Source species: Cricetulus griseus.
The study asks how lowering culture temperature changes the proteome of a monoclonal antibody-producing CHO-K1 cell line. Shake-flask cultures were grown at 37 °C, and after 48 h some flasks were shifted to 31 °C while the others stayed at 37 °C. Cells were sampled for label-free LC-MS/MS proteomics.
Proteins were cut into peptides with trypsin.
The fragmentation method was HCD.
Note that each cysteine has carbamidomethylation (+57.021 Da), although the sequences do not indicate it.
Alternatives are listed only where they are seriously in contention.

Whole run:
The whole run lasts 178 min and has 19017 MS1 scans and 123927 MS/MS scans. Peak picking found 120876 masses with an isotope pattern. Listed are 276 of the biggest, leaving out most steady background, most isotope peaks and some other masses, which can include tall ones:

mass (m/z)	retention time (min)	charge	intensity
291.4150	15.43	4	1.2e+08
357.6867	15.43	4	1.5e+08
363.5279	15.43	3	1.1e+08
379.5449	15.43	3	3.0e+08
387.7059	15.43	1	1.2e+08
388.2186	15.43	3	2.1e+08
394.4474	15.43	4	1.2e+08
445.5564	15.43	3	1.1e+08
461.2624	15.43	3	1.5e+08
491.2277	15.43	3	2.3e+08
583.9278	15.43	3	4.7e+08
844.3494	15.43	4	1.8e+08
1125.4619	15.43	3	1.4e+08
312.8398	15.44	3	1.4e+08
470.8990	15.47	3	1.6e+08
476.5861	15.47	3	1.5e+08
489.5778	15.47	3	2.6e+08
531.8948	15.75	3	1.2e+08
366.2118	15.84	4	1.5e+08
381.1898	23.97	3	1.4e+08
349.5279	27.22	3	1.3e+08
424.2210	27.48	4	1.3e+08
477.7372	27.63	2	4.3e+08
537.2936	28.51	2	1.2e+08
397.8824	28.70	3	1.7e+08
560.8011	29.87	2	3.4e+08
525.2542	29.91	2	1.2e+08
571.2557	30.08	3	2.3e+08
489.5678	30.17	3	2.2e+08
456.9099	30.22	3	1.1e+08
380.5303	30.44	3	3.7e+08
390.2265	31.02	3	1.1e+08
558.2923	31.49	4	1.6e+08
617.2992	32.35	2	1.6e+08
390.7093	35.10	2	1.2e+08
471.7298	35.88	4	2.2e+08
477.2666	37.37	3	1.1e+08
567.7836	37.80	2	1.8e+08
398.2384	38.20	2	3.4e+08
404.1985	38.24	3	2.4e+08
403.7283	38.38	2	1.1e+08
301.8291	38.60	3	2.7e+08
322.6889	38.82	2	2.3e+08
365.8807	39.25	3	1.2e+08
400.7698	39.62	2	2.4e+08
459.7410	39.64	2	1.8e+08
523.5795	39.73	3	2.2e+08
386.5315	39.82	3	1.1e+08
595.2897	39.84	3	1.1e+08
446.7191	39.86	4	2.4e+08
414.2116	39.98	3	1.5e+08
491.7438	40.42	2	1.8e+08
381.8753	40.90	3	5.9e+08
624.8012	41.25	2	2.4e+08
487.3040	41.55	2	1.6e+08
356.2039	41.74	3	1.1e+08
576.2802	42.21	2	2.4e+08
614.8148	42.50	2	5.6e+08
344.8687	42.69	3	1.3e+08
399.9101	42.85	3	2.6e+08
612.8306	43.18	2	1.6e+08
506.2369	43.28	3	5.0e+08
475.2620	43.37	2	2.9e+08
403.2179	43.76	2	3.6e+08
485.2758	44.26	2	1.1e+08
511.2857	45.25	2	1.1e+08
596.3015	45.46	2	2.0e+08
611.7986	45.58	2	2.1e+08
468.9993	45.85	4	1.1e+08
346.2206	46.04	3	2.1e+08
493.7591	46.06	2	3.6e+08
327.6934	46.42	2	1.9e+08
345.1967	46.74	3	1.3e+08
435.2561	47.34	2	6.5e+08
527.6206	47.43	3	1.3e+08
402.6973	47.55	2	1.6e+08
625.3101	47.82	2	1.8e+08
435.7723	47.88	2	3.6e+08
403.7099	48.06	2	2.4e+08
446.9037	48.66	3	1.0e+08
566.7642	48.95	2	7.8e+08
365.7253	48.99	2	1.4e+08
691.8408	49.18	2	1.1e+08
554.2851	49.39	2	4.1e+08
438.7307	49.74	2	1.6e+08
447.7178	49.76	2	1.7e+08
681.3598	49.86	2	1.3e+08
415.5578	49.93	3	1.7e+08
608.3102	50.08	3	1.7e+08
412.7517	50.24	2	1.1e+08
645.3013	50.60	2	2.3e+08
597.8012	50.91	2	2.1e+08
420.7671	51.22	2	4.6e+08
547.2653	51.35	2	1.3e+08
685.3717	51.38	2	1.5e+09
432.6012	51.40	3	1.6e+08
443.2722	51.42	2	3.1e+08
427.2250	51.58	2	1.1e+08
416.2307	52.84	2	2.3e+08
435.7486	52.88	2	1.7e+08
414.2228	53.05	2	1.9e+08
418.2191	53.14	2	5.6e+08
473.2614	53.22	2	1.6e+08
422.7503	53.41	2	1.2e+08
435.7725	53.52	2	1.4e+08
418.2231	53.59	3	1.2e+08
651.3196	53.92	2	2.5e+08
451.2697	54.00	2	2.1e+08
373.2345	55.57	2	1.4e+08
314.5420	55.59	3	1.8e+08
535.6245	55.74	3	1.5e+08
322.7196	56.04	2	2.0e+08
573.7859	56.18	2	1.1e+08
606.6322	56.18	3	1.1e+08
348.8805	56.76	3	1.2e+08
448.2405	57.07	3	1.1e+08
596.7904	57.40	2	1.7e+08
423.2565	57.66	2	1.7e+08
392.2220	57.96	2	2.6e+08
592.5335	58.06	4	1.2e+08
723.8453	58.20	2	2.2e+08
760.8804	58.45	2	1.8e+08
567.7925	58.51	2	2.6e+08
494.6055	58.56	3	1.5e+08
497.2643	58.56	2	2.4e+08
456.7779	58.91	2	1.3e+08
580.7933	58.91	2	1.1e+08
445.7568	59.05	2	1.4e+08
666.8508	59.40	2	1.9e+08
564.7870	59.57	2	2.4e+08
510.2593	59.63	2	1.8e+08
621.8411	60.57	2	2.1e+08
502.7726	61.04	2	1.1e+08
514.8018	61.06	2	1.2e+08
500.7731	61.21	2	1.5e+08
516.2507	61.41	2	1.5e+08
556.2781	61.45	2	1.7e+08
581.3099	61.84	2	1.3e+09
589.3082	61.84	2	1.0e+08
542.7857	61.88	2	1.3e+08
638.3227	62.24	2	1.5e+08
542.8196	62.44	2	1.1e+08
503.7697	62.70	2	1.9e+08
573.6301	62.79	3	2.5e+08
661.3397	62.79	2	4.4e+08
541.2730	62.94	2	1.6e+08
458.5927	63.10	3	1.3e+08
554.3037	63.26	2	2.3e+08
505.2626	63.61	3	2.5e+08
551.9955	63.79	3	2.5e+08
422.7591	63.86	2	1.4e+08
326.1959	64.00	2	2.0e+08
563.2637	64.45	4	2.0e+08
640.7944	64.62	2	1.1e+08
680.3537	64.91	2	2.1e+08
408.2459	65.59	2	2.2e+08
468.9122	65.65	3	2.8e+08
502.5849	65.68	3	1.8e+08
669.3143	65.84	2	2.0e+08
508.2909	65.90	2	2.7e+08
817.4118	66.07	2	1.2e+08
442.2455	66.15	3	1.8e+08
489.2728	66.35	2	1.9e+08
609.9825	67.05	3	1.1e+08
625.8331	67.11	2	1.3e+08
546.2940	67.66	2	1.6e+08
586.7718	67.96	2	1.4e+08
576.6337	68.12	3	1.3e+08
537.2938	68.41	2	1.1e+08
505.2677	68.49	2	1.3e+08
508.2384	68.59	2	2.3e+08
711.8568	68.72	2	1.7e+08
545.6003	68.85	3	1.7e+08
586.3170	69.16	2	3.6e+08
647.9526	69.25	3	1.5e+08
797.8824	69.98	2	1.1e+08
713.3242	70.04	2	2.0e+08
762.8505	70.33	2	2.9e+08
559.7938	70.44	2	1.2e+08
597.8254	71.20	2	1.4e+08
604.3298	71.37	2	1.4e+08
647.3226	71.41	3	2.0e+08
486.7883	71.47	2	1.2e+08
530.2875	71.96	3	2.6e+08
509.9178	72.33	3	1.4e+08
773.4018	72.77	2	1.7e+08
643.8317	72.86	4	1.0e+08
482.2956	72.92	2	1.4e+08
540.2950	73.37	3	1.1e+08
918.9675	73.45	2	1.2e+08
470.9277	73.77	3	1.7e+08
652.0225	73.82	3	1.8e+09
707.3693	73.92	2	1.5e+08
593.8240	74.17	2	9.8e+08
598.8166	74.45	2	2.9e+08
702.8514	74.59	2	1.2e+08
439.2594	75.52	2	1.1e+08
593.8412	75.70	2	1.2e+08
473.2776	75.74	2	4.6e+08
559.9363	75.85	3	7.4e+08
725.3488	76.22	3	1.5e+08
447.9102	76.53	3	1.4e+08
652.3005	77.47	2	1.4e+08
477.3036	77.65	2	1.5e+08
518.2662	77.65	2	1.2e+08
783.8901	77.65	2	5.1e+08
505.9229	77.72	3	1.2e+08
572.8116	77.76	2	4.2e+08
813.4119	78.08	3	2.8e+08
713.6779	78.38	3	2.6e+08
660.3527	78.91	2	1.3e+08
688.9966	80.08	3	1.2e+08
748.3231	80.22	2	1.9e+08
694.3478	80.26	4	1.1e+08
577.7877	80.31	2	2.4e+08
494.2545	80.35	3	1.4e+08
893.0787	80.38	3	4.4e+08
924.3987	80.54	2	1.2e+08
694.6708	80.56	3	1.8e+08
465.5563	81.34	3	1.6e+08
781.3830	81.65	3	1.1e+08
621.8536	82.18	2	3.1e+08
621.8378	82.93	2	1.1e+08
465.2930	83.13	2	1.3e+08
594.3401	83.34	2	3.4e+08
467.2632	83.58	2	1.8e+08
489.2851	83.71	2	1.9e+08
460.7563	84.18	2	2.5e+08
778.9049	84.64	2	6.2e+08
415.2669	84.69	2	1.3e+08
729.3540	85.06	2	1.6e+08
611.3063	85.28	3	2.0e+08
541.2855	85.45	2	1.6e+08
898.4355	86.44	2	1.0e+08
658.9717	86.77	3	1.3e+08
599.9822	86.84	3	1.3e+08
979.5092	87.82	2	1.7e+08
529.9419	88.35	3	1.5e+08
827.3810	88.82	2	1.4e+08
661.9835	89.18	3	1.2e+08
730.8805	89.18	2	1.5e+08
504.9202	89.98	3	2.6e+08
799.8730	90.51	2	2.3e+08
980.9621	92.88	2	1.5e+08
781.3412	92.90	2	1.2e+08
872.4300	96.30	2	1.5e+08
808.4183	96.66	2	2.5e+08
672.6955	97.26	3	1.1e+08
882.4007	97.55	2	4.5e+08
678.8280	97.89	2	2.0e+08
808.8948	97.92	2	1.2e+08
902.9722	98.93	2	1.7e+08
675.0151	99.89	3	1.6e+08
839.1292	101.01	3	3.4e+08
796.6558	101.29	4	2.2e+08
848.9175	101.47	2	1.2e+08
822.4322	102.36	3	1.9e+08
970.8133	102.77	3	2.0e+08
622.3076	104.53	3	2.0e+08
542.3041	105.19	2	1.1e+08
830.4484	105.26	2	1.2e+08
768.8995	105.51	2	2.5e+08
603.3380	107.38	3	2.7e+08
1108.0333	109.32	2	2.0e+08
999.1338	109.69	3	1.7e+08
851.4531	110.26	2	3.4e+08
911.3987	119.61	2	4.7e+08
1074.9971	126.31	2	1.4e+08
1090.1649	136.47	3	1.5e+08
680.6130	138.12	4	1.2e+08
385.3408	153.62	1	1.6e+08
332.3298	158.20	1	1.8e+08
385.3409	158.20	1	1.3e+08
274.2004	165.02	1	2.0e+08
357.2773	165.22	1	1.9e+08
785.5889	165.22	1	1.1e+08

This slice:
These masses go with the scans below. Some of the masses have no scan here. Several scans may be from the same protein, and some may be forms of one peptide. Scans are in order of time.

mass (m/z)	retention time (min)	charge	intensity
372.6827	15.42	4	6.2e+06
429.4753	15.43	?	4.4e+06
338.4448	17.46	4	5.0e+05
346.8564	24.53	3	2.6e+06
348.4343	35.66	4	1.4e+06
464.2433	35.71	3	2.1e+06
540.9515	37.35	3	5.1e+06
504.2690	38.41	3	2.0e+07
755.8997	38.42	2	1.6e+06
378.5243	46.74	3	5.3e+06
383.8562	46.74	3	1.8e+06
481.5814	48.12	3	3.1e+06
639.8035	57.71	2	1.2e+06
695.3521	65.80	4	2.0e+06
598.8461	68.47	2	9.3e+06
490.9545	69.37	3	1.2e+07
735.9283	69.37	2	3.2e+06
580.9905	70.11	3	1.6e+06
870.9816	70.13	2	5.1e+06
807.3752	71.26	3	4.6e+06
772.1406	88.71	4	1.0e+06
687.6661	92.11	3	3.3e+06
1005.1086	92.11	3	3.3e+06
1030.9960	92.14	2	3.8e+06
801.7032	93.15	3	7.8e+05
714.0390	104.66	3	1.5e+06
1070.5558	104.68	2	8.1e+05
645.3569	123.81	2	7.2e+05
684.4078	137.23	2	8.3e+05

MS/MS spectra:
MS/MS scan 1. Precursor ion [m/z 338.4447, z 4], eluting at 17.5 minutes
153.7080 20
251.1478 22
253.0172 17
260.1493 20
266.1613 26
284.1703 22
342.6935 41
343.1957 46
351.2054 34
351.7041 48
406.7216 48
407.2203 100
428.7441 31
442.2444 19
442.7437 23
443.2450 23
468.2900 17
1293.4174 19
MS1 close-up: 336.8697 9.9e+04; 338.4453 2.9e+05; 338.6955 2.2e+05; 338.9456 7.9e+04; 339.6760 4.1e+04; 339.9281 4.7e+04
Candidate peptides:
* RRLEEQAALHK (0.90)
Fragment assignments:
mz,ion
406.7216,b6++
342.6935,b5++
266.1613,y2-H2O+
284.1703,y2+
442.2444,b7++
468.2900,y4+

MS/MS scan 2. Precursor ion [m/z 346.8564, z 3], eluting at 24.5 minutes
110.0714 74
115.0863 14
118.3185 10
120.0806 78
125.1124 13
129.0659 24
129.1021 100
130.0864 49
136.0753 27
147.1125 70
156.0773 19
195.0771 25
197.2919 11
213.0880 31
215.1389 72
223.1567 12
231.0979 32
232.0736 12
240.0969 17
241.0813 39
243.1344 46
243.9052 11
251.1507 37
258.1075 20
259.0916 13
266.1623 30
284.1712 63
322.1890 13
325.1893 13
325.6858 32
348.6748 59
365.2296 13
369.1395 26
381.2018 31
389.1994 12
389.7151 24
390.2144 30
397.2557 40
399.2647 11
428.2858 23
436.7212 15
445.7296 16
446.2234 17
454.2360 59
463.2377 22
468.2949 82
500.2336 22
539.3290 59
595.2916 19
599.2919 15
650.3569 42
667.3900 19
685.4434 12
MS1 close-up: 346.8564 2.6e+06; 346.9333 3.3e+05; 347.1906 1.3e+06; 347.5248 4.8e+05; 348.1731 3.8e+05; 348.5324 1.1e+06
Candidate peptides:
* LEEQAALHK (0.99)
Fragment assignments:
mz,ion
129.1021,y1-H2O+
468.2949,y4+
110.0714,immonium H
215.1389,a2+
147.1125,y1+
284.1712,y2+
539.3290,y5+
454.2360,y8-H2O++
130.0864,y1-NH3+
243.1344,b2+
650.3569,y6-NH3+
397.2557,y3+
241.0813,internal EE-H2O
251.1507,internal LH
231.0979,internal EE-CO
325.6858,y6-NH3++
266.1623,y2-H2O+
389.7151,y7-H2O++
500.2336,b4+
463.2377,y8++
258.1075,internal EQ
667.3900,y6+
240.0969,internal EQ-H2O
322.1890,internal ALH
259.0916,internal EE
223.1567,internal LH-CO

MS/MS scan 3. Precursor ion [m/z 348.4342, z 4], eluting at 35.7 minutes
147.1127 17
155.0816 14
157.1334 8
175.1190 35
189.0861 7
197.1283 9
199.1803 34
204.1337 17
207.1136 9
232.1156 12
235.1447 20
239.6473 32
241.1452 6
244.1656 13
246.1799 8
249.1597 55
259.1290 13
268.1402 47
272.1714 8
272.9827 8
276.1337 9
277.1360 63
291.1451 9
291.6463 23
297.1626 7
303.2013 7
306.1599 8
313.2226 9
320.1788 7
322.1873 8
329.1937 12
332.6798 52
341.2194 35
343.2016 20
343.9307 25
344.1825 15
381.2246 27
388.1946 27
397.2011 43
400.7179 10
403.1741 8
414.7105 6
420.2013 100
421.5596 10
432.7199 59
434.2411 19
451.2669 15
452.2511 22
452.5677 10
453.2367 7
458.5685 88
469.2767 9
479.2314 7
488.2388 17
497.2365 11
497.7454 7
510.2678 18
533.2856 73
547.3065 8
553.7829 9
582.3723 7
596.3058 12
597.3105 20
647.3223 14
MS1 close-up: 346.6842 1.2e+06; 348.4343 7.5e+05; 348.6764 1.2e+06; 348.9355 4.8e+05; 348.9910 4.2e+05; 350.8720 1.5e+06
Candidate peptides:
* QRLEAEADRFR (0.99)
Fragment assignments:
mz,ion
432.7199,y7++
332.6798,y5++
268.1402,b2-NH3+
397.2011,y6++
175.1190,y1+
239.6473,y3++
388.1946,y6-H2O++
381.2246,b3-NH3+
343.9307,precursor-H2O++++
510.2678,b4-NH3+
488.2388,y8-H2O++
344.1825,precursor-NH3++++
647.3223,y5-NH3+
497.2365,y8++
421.5596,y10+++
553.7829,y9++
322.1873,y2+
297.1626,y4++

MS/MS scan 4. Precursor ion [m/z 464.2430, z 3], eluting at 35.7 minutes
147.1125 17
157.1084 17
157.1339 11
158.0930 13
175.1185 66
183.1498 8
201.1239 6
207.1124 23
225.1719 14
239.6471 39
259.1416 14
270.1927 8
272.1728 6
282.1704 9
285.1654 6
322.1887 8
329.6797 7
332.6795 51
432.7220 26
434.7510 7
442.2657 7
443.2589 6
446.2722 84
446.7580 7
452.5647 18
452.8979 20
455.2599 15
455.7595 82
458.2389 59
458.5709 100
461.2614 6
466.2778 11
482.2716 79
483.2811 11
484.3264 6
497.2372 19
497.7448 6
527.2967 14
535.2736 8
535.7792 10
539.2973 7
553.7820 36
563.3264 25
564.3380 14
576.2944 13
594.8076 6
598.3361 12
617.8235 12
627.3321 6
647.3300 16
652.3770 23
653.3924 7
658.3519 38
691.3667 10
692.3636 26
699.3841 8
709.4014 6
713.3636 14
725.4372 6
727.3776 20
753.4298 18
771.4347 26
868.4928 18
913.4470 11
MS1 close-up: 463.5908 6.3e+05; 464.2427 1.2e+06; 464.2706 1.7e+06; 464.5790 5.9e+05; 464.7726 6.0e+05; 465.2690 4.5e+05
Same neutral mass as scan 3, in a different charge state and at about the same time. Recurring here: that scan's y1+, y2+, y3++, y5++, y7++, y8++ and y9++.
Candidate peptides:
* QRLEAEADRFR (0.99)
Fragment assignments:
mz,ion
458.5709,precursor-NH3+++
175.1185,y1+
458.2389,precursor-H2O+++
332.6795,y5++
239.6471,y3++
553.7820,y9++
432.7220,y7++
727.3776,b6+
497.2372,y8++
157.1084,y1-H2O+
647.3300,y5-NH3+
527.2967,b4+
158.0930,y1-NH3+
576.2944,y4-NH3+
598.3361,b5+
913.4470,b8+
535.7792,b9++ iso1
535.2736,b9++
699.3841,a6+
322.1887,y2+
461.2614,y3-NH3+
285.1654,b2+
Probably mixed in: RLPDGLTR (2+), giving b2+ 270.1927, y4+ 446.2722, b4+ 482.2716, b5+ 539.2973, b6+ 652.3770, y6+ 658.3519, b7+ 753.4298, y7+ 771.4347

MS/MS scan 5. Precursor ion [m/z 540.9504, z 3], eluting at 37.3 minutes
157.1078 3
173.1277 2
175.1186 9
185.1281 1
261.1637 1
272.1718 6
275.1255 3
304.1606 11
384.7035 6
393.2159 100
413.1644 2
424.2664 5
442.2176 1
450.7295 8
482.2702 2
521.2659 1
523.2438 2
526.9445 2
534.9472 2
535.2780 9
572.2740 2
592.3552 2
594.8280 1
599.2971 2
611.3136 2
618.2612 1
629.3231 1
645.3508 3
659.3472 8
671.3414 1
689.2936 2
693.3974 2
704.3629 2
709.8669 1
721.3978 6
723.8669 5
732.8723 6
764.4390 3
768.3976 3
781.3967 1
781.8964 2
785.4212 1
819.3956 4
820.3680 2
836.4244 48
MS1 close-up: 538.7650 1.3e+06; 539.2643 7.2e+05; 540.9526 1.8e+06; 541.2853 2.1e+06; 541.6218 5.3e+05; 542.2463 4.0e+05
Candidate peptides:
* RGPLPAEDPVREER (0.99)
Fragment assignments:
mz,ion
393.2159,y6++
836.4244,b8+
304.1606,y2+
175.1186,y1+
535.2780,precursor-NH3+++
450.7295,y7++
659.3472,b12++
732.8723,y13++
721.3978,b7+
384.7035,y6-NH3++
424.2664,b4+
723.8669,b13++
819.3956,b8-NH3+
768.3976,y6-NH3+
157.1078,y1-H2O+
704.3629,y12++
482.2702,internal PVRE
592.3552,b6+
611.3136,internal PVREE
599.2971,y10++
413.1644,internal PAED
572.2740,y4-NH3+
534.9472,precursor-H2O+++
594.8280,b11++
261.1637,b5++
671.3414,y5-NH3+
785.4212,y6+
442.2176,y7-NH3++

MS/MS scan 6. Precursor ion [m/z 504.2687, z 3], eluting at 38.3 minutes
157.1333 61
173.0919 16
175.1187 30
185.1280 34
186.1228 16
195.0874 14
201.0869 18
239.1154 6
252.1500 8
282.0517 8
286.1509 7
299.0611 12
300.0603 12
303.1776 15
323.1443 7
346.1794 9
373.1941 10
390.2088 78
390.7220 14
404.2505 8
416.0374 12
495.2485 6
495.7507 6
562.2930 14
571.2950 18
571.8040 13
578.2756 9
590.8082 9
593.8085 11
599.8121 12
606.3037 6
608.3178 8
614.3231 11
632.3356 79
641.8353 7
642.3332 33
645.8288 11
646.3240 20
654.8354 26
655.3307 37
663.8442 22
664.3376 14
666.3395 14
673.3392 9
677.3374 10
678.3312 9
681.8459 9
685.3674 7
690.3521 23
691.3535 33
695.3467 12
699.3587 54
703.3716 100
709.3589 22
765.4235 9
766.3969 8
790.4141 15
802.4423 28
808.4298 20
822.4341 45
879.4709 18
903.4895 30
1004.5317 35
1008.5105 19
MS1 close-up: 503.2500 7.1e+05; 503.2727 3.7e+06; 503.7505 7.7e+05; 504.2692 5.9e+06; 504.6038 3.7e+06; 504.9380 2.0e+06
Candidate peptides:
* LAQGHTTVAELSQR (0.99)
Fragment assignments:
mz,ion
703.3716,y6+
632.3356,y5+
390.2088,y3+
157.1333,a2+
699.3587,y13++
655.3307,y12-NH3++
1004.5317,y9+
185.1280,b2+
691.3535,b7-H2O+
175.1187,y1+
903.4895,y8+
802.4423,y7+
654.8354,y12-H2O++
690.3521,y13-H2O++
663.8442,y12++
709.3589,b7+
808.4298,b8+
1008.5105,b10+
879.4709,b9+
571.2950,y10++
201.0869,internal AE
173.0919,internal AE-CO
303.1776,y2+
790.4141,b8-H2O+
562.2930,y10-H2O++
195.0874,internal GH
599.8121,y11++
614.3231,y5-H2O+
346.1794,b7-H2O++
590.8082,y11-H2O++
252.1500,y4++
608.3178,b6+
685.3674,y6-H2O+
286.1509,y2-NH3+
323.1443,internal QGH
495.7507,b10-H2O++
239.1154,internal HT

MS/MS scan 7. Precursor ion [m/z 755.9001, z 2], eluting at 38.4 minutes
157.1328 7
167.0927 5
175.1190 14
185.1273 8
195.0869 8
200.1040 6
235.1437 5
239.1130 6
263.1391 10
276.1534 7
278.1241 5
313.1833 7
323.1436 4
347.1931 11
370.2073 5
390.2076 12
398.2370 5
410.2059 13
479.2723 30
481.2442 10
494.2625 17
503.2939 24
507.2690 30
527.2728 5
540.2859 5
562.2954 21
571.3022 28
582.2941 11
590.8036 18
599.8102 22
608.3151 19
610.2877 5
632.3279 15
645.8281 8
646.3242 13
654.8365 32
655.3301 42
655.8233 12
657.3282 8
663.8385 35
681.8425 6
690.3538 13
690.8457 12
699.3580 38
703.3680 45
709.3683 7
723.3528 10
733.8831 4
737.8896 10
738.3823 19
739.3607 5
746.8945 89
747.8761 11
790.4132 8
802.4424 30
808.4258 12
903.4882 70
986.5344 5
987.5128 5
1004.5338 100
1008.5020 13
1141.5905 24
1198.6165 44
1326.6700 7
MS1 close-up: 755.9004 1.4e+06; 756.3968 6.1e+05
Same neutral mass as scan 6, in a different charge state and at about the same time. Shared peaks include scan 6's y6+, y7+, y8+, y9+, y10++, y11++, y12++ and y13++.
Candidate peptides:
* LAQGHTTVAELSQR (0.99)
Fragment assignments:
mz,ion
1004.5338,y9+
746.8945,precursor-H2O++
903.4882,y8+
703.3680,y6+
1198.6165,y11+
655.3301,y12-NH3++
699.3580,y13++
663.8385,y12++
654.8365,y12-H2O++
507.2690,b5+
479.2723,a5+
802.4424,y7+
571.3022,y10++
1141.5905,y10+
503.2939,y4+
599.8102,y11++
562.2954,y10-H2O++
608.3151,b6+
590.8036,y11-H2O++
494.2625,y9-NH3++
632.3279,y5+
175.1190,y1+
690.3538,y13-H2O++
1008.5020,b10+
390.2076,y3+
808.4258,b8+
690.8457,y13-NH3++
185.1273,b2+
790.4132,b8-H2O+
195.0869,internal GH
1326.6700,y12+
709.3683,b7+
157.1328,a2+
313.1833,b3+
200.1040,internal AQ
239.1130,internal HT
370.2073,b4+
986.5344,y9-H2O+
167.0927,internal GH-CO
987.5128,y9-NH3+
323.1436,internal QGH

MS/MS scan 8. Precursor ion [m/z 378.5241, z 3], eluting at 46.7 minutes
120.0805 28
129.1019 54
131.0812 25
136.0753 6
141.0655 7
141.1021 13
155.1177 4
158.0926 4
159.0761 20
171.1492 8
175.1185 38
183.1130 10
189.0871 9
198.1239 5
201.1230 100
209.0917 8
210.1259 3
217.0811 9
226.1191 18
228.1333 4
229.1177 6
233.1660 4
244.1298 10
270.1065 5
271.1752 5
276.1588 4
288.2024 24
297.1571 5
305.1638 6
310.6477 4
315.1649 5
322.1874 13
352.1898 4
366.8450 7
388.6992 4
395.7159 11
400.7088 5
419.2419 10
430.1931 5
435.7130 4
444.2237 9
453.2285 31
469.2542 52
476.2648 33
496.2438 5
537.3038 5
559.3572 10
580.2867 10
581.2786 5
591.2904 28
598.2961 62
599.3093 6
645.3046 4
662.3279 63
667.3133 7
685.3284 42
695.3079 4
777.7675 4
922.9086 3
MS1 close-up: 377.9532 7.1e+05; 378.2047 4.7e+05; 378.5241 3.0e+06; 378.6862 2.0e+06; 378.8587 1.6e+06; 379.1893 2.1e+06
Candidate peptides:
* DLDKADGMIR (0.99)
Fragment assignments:
mz,ion
201.1230,a2+
662.3279,y6+
175.1185,y1+
476.2648,y4+
453.2285,y8++
591.2904,y5+
288.2024,y2+
395.7159,y7++
244.1298,internal DK
419.2419,y3+
444.2237,y8-H2O++
229.1177,b2+
271.1752,y2-NH3+
430.1931,internal DKAD
315.1649,internal DKA
158.0926,y1-NH3+
645.3046,y6-NH3+
210.1259,y3++

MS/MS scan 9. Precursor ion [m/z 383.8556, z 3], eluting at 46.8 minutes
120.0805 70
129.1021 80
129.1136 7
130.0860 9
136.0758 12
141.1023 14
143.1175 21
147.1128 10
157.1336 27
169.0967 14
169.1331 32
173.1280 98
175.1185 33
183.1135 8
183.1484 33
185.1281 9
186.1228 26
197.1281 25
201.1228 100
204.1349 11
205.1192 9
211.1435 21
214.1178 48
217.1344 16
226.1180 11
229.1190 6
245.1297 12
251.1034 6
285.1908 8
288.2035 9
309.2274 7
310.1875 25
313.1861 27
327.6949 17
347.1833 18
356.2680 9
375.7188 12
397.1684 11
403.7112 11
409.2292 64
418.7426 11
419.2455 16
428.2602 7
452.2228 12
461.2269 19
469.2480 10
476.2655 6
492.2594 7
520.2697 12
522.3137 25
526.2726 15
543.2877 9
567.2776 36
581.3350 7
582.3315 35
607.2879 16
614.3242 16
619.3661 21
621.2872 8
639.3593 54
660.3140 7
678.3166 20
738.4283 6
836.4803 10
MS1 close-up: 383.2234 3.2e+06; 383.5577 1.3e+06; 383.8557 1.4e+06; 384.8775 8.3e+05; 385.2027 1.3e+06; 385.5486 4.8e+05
Relative to scan 8, this peptide measures about 15.99 Da heavier. Recurring here: that scan's b2+, y1+ and y2+. Moved by the same mass, divided by the ion's charge: that scan's y4+ to 492.2594, y5+ to 607.2879, y6+ to 678.3166, y7++ to 403.7112, y8++ to 461.2269.
Candidate peptides:
* DLDKADGM(ox)IR (0.99)
Fragment assignments:
mz,ion
201.1228,a2+
175.1185,y1+
678.3166,y6+
461.2269,y8++
607.2879,y5+
614.3242,y6-CH4SO+
452.2228,y8-H2O++
403.7112,y7++
543.2877,y5-CH4SO+
288.2035,y2+
492.2594,y4+
129.1136,immonium R
428.2602,y4-CH4SO+
660.3140,y6-H2O+
229.1190,b2+
Probably mixed in: VNVPVIGGHAGK (3+), giving y1+ 147.1128, y2+ 204.1349, b2+ 214.1178, b3+ 313.1861, y6+ 526.2726, y7+ 639.3593, y8+ 738.4283

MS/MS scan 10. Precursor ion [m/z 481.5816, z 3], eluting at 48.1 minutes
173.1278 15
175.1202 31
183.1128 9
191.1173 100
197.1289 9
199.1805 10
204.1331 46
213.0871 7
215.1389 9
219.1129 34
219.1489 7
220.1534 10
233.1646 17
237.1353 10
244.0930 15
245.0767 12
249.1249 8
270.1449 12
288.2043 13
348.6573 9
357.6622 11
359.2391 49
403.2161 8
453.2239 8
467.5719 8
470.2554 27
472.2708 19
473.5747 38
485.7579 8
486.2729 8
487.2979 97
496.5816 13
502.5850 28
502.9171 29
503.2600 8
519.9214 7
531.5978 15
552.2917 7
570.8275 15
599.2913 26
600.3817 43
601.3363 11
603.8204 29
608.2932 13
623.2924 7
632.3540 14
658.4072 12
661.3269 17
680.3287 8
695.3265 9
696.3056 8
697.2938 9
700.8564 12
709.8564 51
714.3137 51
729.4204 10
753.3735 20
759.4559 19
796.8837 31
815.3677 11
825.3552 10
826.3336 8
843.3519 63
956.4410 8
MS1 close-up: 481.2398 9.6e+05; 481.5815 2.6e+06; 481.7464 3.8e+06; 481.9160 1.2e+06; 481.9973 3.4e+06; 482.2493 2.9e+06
Candidate peptides:
* QRGGAEDELQALR (0.99)
Fragment assignments:
mz,ion
487.2979,y4+
843.3519,b8+
714.3137,b7+
359.2391,y3+
600.3817,y5+
175.1202,y1+
470.2554,b5+
599.2913,b6+
288.2043,y2+
815.3677,a8+
357.6622,b7++
729.4204,y6+
825.3552,b8-H2O+
348.6573,b7-H2O++
697.2938,b7-NH3+
696.3056,b7-H2O+
826.3336,b8-NH3+
956.4410,b9+
453.2239,b5-NH3+

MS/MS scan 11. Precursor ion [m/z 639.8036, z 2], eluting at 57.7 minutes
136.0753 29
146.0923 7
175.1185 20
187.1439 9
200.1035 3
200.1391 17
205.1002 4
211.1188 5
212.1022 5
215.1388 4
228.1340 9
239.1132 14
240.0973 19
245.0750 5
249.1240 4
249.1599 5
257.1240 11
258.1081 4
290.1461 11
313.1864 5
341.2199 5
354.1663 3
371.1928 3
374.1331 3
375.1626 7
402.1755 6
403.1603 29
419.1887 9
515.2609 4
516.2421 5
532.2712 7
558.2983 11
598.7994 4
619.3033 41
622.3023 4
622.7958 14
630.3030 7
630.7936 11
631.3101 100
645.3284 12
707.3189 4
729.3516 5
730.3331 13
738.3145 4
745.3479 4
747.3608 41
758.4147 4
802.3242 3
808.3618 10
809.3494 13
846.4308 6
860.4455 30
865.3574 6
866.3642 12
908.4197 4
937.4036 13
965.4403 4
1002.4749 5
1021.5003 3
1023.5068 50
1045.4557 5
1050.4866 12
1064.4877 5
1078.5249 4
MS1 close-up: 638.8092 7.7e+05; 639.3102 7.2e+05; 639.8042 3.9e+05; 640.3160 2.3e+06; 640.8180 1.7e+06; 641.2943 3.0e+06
Candidate peptides:
* QELVASM(ox)EEAR (0.90)
Fragment assignments:
mz,ion
175.1185,y1+
240.0973,b2-H2O+
809.3494,y7+
630.7936,precursor-H2O++
745.3479,y7-CH4SO+
908.4197,y8+
738.3145,y6+
258.1081,b2+
1021.5003,y9+
354.1663,b3-NH3+
371.1928,b3+

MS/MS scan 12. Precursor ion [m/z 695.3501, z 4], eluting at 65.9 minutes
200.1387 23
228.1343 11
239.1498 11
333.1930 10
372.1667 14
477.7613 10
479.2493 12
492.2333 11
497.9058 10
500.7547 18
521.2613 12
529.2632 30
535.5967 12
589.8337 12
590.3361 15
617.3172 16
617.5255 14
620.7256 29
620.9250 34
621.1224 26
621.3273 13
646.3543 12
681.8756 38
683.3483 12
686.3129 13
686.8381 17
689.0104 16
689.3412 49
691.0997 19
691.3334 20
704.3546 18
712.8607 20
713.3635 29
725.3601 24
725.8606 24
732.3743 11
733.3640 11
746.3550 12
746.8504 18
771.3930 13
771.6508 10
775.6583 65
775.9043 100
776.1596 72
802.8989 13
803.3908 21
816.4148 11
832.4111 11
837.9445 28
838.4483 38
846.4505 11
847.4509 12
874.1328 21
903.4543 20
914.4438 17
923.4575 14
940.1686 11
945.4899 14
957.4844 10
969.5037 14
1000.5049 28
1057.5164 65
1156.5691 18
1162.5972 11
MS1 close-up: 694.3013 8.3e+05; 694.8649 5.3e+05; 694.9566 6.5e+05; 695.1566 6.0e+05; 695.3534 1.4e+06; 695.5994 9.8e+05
Candidate peptides:
* QVEVTVHKGDQCQLVGPAQSFHWK (0.90)
Fragment assignments:
mz,ion
1057.5164,y9+
529.2632,y9++
1000.5049,y8+
200.1387,a2+
803.3908,b14-NH3++
903.4543,y7+
691.3334,b12++
691.0997,precursor-NH3++++
746.8504,b13-NH3++
1156.5691,y10+
704.3546,y5+
500.7547,y8++
617.3172,y4+
372.1667,internal SFH
802.8989,b14-H2O++
746.3550,b13-H2O++
228.1343,b2+
492.2333,y8-NH3++
832.4111,y6+
333.1930,y2+

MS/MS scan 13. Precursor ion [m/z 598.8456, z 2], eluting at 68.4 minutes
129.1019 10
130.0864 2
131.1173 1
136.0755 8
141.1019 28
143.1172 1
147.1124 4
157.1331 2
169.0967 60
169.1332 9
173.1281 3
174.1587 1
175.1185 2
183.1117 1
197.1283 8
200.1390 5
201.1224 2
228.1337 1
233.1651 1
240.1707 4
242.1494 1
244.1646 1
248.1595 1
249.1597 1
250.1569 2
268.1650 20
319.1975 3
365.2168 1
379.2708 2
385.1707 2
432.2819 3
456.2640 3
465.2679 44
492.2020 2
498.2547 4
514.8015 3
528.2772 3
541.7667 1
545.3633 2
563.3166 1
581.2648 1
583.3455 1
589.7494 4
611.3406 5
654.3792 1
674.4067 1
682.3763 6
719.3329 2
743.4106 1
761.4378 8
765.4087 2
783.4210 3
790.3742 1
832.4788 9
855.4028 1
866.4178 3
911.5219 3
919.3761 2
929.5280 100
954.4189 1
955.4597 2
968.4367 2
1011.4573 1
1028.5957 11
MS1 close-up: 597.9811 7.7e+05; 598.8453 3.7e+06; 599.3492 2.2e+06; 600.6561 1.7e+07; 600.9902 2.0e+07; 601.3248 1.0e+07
Candidate peptides:
* APVPASELLATK (0.99)
Fragment assignments:
mz,ion
929.5280,y9+
169.0967,b2+
465.2679,y9++
141.1019,a2+
268.1650,b3+
1028.5957,y10+
129.1019,y1-H2O+
169.1332,internal PV-CO
832.4788,y8+
761.4378,y7+
197.1283,internal PV
611.3406,internal PASELL
147.1124,y1+
240.1707,a3+
498.2547,internal PASEL
911.5219,y9-H2O+
456.2640,y9-H2O++
319.1975,y3+
514.8015,y10++
432.2819,y4+
765.4087,b8+
130.0864,y1-NH3+
385.1707,internal PASE
250.1569,b3-H2O+
545.3633,y5+
365.2168,b4+
248.1595,y2+
674.4067,y6+

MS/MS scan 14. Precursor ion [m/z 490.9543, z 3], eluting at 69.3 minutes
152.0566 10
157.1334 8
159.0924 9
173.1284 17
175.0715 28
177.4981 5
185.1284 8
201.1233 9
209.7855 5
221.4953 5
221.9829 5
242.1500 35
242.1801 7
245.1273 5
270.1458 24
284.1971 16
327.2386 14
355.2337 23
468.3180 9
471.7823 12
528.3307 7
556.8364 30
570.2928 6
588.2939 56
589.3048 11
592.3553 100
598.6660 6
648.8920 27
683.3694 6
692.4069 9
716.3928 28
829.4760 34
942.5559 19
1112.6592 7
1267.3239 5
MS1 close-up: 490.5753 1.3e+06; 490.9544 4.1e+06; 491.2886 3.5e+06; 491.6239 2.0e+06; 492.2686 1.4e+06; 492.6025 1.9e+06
Candidate peptides:
* SSIAGLLLKPTNEK (0.99)
Fragment assignments:
mz,ion
592.3553,y11++
588.2939,y5+
242.1500,internal IAG
829.4760,y7+
556.8364,y10++
175.0715,b2+
716.3928,y6+
648.8920,y12++
270.1458,b3-H2O+
355.2337,internal IAGL
942.5559,y8+
173.1284,internal SI-CO
284.1971,internal GLL
471.7823,y8++
692.4069,y13++
201.1233,internal SI
185.1284,internal IA
157.1334,internal IA-CO
528.3307,y9++
1112.6592,y10+
570.2928,y5-H2O+

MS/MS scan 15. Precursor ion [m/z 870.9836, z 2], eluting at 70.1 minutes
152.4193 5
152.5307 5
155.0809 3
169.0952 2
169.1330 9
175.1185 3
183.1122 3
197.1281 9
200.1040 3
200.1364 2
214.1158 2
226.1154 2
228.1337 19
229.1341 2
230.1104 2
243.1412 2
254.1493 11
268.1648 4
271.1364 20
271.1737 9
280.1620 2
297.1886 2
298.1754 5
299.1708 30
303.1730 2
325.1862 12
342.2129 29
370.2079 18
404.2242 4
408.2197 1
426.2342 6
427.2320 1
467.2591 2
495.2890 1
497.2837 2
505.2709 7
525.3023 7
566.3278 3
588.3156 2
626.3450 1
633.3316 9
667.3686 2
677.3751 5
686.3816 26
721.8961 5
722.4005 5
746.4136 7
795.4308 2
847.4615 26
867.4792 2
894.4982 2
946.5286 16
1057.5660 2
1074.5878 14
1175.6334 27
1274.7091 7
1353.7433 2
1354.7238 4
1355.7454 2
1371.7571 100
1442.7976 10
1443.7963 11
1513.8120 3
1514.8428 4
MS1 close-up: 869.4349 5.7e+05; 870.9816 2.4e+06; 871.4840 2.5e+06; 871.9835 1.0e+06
Candidate peptides:
* AGVAAPVTQVTLQTTQR (0.99)
Fragment assignments:
mz,ion
1371.7571,y12+
299.1708,b4+
342.2129,a5+
1175.6334,y10+
686.3816,y12++
847.4615,y7+
228.1337,b3+
370.2079,b5+
946.5286,y8+
1074.5878,y9+
1443.7963,y13+ iso1
1442.7976,y13+
197.1281,internal PV
271.1737,a4+
169.1330,internal PV-CO
633.3316,y5+
746.4136,y6+
505.2709,y4+
525.3023,internal PVTQV
1274.7091,y11+
426.2342,internal PVTQ
722.4005,y13++ iso1
721.8961,y13++
677.3751,y12-H2O++
298.1754,internal PVT
404.2242,y3+
268.1648,internal APV
1354.7238,y12-NH3+
566.3278,b7+
175.1185,y1+
467.2591,b6+
200.1364,a3+
169.0952,internal AP
1353.7433,y12-H2O+
588.3156,y10++
303.1730,y2+
894.4982,b10+
795.4308,b9+
1057.5660,y9-NH3+
626.3450,internal PVTQVT

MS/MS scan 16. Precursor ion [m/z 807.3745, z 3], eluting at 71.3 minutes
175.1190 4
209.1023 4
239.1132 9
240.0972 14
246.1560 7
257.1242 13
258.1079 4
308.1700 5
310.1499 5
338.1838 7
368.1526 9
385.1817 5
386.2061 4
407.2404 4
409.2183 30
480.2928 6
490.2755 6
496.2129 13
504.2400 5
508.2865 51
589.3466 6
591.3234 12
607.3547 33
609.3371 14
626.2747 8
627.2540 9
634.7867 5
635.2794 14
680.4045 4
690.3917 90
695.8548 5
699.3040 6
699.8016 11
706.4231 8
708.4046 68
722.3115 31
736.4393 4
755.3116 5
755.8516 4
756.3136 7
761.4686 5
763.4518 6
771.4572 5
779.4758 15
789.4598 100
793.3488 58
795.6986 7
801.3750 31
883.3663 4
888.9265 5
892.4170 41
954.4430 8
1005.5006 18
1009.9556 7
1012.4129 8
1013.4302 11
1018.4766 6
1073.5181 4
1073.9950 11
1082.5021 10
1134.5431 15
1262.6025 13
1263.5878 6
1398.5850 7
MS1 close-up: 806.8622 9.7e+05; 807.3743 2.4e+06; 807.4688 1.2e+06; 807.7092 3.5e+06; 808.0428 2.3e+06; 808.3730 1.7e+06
Candidate peptides:
* QQQQMEQEKQELVASMEEAR (0.99)
Fragment assignments:
mz,ion
793.3488,y7+
892.4170,y8+
722.3115,y6+
801.3750,precursor-H2O+++
1005.5006,y9+
1134.5431,y10+
240.0972,b2-NH3+
635.2794,y5+
1262.6025,y11+
496.2129,b4-NH3+
257.1242,b2+
699.8016,b11-NH3++
1073.9950,y18-NH3++
1082.5021,y18++
368.1526,b3-NH3+
239.1132,b2-H2O+
627.2540,b5-NH3+
954.4430,y16++
1012.4129,b8-H2O+
626.2747,b5-H2O+
1398.5850,b11-NH3+
1009.9556,y17-NH3++
246.1560,y2+
1018.4766,y17++
699.3040,b11-H2O++
888.9265,y15++
695.8548,y12++
634.7867,b10-H2O++
385.1817,b3+
755.3116,b6-H2O+
504.2400,y4+
258.1079,internal EQ
175.1190,y1+
883.3663,b7-H2O+
755.8516,b12-H2O++

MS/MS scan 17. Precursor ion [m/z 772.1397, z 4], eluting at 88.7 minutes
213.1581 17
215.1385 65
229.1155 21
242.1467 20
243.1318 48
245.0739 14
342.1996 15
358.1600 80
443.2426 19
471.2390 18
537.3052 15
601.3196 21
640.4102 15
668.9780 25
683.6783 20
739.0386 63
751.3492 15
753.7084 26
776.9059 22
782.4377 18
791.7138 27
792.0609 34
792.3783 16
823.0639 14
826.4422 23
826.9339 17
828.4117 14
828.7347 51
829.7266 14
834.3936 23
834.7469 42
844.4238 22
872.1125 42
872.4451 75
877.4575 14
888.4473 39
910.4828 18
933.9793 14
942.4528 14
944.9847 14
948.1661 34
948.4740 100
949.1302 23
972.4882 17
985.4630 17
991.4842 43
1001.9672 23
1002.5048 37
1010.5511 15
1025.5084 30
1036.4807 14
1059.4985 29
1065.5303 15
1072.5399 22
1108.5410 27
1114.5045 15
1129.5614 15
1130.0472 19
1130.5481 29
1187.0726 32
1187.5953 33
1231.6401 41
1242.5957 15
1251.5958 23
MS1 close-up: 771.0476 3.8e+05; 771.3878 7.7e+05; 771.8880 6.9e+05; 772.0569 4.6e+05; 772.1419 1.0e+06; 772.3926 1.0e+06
Candidate peptides:
* LEDLLQDAQDEKEQLNEYKGHLSGLAK at M+1 (0.65)
* LEDLLQDAQDEKEQLN(deam)EYKGHLSGLAK (0.05)
* LEDLLQ(deam)DAQDEKEQLNEYKGHLSGLAK (0.05)
Fragment assignments under the best match:
mz,ion
358.1600,b3+
872.4451,y23+++ iso1
215.1385,a2+
243.1318,b2+
872.1125,y23+++
1187.0726,y21++
791.7138,y21+++
834.3936,y22+++
242.1467,internal GLA
443.2426,a4+
782.4377,y8+
471.2390,b4+
972.4882,y17++
1242.5957,y22-NH3++
342.1996,internal DLL
1129.5614,y20++
537.3052,y10++

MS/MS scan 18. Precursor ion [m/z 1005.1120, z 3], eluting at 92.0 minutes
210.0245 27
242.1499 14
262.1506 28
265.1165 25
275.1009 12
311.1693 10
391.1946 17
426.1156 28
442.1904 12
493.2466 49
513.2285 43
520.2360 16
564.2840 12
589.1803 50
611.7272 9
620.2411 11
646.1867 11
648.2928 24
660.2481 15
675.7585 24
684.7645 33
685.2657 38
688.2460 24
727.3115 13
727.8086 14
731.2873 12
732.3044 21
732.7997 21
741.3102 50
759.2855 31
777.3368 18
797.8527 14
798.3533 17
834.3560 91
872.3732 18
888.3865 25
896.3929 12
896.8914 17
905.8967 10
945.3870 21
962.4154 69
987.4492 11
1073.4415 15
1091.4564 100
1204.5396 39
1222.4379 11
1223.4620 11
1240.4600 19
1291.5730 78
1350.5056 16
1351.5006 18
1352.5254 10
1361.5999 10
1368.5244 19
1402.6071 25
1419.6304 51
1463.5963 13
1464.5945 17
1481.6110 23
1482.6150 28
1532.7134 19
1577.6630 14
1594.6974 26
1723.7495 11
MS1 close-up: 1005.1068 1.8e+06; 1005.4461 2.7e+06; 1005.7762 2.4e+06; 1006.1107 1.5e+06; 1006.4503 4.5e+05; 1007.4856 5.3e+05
Candidate peptides:
* EYGSCSQHYQQLLQSLEQGEQEESR (0.99)
Fragment assignments:
mz,ion
1091.4564,y9+
834.3560,y7+
1291.5730,y11+
962.4154,y8+
1419.6304,y12+
741.3102,b12++
1204.5396,y10+
685.2657,b11++ iso1
684.7645,b11++
262.1506,y2+
1482.6150,b12+ iso1
1594.6974,b13+
265.1165,a2+
1402.6071,y12-NH3+
648.2928,y5+
675.7585,b11-H2O++
1481.6110,b12+
732.7997,b12-NH3++
732.3044,b12-H2O++
945.3870,y8-NH3+
1368.5244,b11+
1240.4600,b10+
1532.7134,y13+
777.3368,y6+
1351.5006,b11-NH3+
391.1946,y3+
896.8914,b15-H2O++ iso1
1464.5945,b12-NH3+
798.3533,b13++ iso1
1350.5056,b11-H2O+
520.2360,y4+
1073.4415,y9-H2O+
242.1499,internal QL
1577.6630,b13-NH3+
797.8527,b13++
1463.5963,b12-H2O+
896.3929,b15-H2O++
275.1009,b2-H2O+
611.7272,b10-H2O++

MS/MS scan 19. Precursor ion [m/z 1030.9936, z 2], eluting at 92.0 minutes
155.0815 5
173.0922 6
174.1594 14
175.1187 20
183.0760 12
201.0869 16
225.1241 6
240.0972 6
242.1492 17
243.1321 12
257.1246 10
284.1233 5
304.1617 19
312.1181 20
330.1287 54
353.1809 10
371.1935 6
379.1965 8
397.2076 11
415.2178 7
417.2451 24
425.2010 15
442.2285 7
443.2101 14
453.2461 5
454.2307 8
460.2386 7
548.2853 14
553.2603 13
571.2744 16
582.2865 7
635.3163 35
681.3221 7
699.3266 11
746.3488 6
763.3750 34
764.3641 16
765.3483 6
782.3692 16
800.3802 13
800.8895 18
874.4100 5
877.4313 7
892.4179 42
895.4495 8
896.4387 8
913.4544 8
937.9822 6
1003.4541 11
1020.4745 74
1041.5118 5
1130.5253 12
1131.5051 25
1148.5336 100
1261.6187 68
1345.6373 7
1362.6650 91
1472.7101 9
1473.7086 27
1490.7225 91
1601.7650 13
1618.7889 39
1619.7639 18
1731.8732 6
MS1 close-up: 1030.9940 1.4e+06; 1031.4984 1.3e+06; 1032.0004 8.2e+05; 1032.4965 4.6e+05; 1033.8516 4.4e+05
Candidate peptides:
* EAELQQTLQQEQSMLER (0.99)
Fragment assignments:
mz,ion
1148.5336,y9+
1490.7225,y12+
1362.6650,y11+
1020.4745,y8+
1261.6187,y10+
330.1287,b3+
892.4179,y7+
1618.7889,y13+
635.3163,y5+
763.3750,y6+
1473.7086,y12-NH3+
1131.5051,y9-NH3+
417.2451,y3+
175.1187,y1+
312.1181,b3-H2O+
304.1617,y2+
800.8895,y13-H2O++
242.1492,internal LQ
782.3692,b7-H2O+
201.0869,b2+
571.2744,b5+
425.2010,b4-H2O+
443.2101,b4+
548.2853,y4+
553.2603,b5-H2O+
1601.7650,y13-NH3+
800.3802,b7+
183.0760,b2-H2O+
243.1321,internal EL
1130.5253,y9-H2O+
699.3266,b6+
1003.4541,y8-NH3+
257.1246,internal QQ
353.1809,internal ELQ-H2O
1472.7101,y12-H2O+
895.4495,b8-H2O+
913.4544,b8+
896.4387,b8-NH3+
681.3221,b6-H2O+
1345.6373,y11-NH3+
415.2178,a4+
442.2285,internal AELQ
1731.8732,y14+
371.1935,internal ELQ
173.0922,a2+
746.3488,y6-NH3+
225.1241,internal EL-H2O
1041.5118,b9+
874.4100,y7-H2O+

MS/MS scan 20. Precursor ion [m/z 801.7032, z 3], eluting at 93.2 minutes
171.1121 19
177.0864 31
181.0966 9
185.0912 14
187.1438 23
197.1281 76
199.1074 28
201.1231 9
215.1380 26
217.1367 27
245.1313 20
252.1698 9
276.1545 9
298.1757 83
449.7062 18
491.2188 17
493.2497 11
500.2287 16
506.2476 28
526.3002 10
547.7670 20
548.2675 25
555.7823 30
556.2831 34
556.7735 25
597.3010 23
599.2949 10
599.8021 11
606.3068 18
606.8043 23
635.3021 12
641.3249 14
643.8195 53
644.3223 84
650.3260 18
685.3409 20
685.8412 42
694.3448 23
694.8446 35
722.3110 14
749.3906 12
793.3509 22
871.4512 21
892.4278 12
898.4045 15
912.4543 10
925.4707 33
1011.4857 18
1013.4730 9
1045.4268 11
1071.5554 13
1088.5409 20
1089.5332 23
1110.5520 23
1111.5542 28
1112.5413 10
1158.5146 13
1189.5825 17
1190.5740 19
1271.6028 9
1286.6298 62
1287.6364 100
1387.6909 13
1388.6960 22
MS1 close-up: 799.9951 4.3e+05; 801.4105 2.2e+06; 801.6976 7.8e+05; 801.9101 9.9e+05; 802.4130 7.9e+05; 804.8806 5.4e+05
Candidate peptides:
* QQQQMEQEKQ(-nh3)ELVASMEEAR (0.10)
* Q(-nh3)QQQMEQEKQELVASMEEAR (0.05)
* QQQQ(-nh3)MEQEKQELVASMEEAR (0.05)
* QQ(-nh3)QQMEQEKQELVASMEEAR (0.05)
Too few site-determining ions to place the modification firmly.
Fragment assignments under the best match:
mz,ion
793.3509,y7+
722.3110,y6+
1158.5146,b9+
892.4278,y8+

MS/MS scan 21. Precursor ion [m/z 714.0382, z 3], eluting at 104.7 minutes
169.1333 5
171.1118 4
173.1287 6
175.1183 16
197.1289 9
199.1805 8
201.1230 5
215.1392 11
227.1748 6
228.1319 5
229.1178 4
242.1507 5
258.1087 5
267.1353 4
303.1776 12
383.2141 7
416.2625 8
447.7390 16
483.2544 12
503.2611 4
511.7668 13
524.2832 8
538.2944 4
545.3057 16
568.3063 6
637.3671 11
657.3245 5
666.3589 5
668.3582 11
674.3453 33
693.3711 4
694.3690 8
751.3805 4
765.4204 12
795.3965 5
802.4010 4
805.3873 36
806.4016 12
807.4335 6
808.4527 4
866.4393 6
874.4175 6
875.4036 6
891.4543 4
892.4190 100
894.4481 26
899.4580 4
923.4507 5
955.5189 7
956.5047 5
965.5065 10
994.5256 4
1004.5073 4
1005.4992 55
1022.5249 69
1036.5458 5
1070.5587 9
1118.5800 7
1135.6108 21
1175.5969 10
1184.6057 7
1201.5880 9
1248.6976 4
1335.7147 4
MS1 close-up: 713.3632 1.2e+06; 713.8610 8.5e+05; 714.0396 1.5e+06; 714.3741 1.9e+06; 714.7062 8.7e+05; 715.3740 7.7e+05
Candidate peptides:
* VPAQQLQEAGILSMEELQR (0.98)
Fragment assignments:
mz,ion
892.4190,y7+
1022.5249,b10+
1005.4992,y8+
805.3873,y6+
674.3453,y5+
1135.6108,b11+
175.1183,y1+
545.3057,y4+
303.1776,y2+
765.4204,b7+
637.3671,b6+
1175.5969,y10+
965.5065,b9+
197.1289,b2+
1070.5587,precursor++
416.2625,y3+
199.1805,internal IL-CO
524.2832,b5+
1118.5800,y9+
874.4175,y7-H2O+
173.1287,internal LS-CO
227.1748,internal IL
875.4036,y7-NH3+
666.3589,internal PAQQLQ
201.1230,internal LS
657.3245,y5-NH3+
169.1333,a2+
258.1087,internal QE
242.1507,internal QL
503.2611,y8++
1335.7147,b13+
171.1118,internal GI
994.5256,a10+
1248.6976,b12+
538.2944,internal PAQQL
1004.5073,b10-H2O+

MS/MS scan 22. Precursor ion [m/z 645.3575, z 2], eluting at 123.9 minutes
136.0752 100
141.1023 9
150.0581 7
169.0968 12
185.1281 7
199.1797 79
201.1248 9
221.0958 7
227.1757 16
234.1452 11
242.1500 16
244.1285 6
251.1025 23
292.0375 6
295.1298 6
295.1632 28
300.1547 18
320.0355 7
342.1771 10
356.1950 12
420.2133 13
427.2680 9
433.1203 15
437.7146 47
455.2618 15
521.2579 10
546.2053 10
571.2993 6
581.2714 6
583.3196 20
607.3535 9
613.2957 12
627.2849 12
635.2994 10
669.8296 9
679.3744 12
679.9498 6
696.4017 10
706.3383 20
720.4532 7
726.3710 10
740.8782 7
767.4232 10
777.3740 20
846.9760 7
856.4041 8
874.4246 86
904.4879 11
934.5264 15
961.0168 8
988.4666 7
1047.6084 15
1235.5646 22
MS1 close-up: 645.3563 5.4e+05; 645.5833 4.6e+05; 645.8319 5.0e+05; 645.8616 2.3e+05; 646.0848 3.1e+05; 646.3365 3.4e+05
Candidate peptides:
* LQNVQIALDYL (0.99)
Fragment assignments:
mz,ion
136.0752,immonium Y
295.1632,y2+
583.3196,b5+
300.1547,internal ALD
242.1500,b2+
455.2618,b4+
934.5264,y8+
356.1950,b3+
679.3744,b6-NH3+
696.4017,b6+
342.1771,internal QNV
427.2680,a4+

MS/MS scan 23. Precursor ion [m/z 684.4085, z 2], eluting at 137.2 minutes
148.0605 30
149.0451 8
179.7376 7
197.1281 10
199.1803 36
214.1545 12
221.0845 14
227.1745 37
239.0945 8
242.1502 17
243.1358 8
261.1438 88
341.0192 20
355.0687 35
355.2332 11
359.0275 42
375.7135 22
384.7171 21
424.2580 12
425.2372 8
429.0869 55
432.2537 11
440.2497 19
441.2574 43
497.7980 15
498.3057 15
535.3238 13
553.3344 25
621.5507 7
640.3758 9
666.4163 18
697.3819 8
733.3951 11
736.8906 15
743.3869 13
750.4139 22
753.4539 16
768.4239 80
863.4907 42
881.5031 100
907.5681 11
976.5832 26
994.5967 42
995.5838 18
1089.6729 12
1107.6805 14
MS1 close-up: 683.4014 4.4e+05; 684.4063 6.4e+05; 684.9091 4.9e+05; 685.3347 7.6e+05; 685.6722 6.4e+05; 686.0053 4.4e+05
Candidate peptides:
* QLLSPGTALILLE (0.99)
Fragment assignments:
mz,ion
881.5031,b9+
261.1438,y2+
768.4239,b8+
994.5967,b10+
863.4907,b9-H2O+
227.1745,internal LL
199.1803,internal LL-CO
148.0605,y1+
976.5832,b10-H2O+
553.3344,internal PGTALI
750.4139,b8-H2O+
440.2497,internal PGTAL
995.5838,y10-H2O+
242.1502,b2+
1107.6805,b11+
424.2580,b4-H2O+
1089.6729,b11-H2O+
214.1545,a2+
355.2332,b3+
243.1358,y2-H2O+
697.3819,b7+
425.2372,b4-NH3+

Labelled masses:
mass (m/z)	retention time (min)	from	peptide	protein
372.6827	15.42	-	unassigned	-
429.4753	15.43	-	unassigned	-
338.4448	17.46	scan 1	RRLEEQAALHK	Plectin (A0A8C2MMF7)
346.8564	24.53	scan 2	LEEQAALHK	Plectin (A0A8C2MMF7)
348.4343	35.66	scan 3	QRLEAEADRFR	Plectin (A0A8C2MMF7)
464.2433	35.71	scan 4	QRLEAEADRFR	Plectin (A0A8C2MMF7)
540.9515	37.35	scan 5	RGPLPAEDPVREER	Plectin (A0A8C2MMF7)
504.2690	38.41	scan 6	LAQGHTTVAELSQR	Plectin (A0A8C2MMF7)
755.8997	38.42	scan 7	LAQGHTTVAELSQR	Plectin (A0A8C2MMF7)
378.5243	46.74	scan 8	DLDKADGMIR	Plectin (A0A8C2MMF7)
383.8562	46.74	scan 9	DLDKADGM(ox)IR	Plectin (A0A8C2MMF7)
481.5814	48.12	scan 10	QRGGAEDELQALR	Plectin (A0A8C2MMF7)
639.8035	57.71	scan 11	QELVASM(ox)EEAR	Plectin (A0A8C2MMF7)
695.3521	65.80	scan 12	QVEVTVHKGDQCQLVGPAQSFHWK	Plectin (A0A8C2MMF7)
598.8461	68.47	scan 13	APVPASELLATK	a variant or close relative of Plectin (A0A8C2MMF7)
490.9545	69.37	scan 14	SSIAGLLLKPTNEK	Plectin (A0A8C2MMF7)
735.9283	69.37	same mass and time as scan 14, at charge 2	SSIAGLLLKPTNEK	Plectin (A0A8C2MMF7)
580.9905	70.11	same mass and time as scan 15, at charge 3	AGVAAPVTQVTLQTTQR	Plectin (A0A8C2MMF7)
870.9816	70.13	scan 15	AGVAAPVTQVTLQTTQR	Plectin (A0A8C2MMF7)
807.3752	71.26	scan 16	QQQQMEQEKQELVASMEEAR	Plectin (A0A8C2MMF7)
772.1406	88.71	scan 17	LEDLLQDAQDEKEQLNEYKGHLSGLAK at M+1 (uncertain)	Plectin (A0A8C2MMF7), if the peptide is right
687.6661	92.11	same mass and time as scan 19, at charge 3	EAELQQTLQQEQSMLER	Plectin (A0A8C2MMF7)
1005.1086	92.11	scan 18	EYGSCSQHYQQLLQSLEQGEQEESR	Plectin (A0A8C2MMF7)
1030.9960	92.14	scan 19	EAELQQTLQQEQSMLER	Plectin (A0A8C2MMF7)
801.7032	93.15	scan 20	QQQQMEQEKQ(-nh3)ELVASMEEAR (only a guess)	Plectin (A0A8C2MMF7), if the peptide is right
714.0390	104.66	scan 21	VPAQQLQEAGILSMEELQR	Plectin (A0A8C2MMF7)
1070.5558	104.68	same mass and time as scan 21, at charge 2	VPAQQLQEAGILSMEELQR	Plectin (A0A8C2MMF7)
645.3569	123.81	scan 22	LQNVQIALDYL	Plectin (A0A8C2MMF7)
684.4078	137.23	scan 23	QLLSPGTALILLE	Plectin (A0A8C2MMF7)

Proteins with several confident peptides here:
- Scans 1, 2, 3, 4, 5, 6, 7, 8, 9, 10, 11, 12, 13, 14, 15, 16, 18, 19, 21, 22 and 23: 18 peptides of Plectin (LOC113834516, A0A8C2MMF7) or of its close relatives. Scans 17 and 20 may belong here too.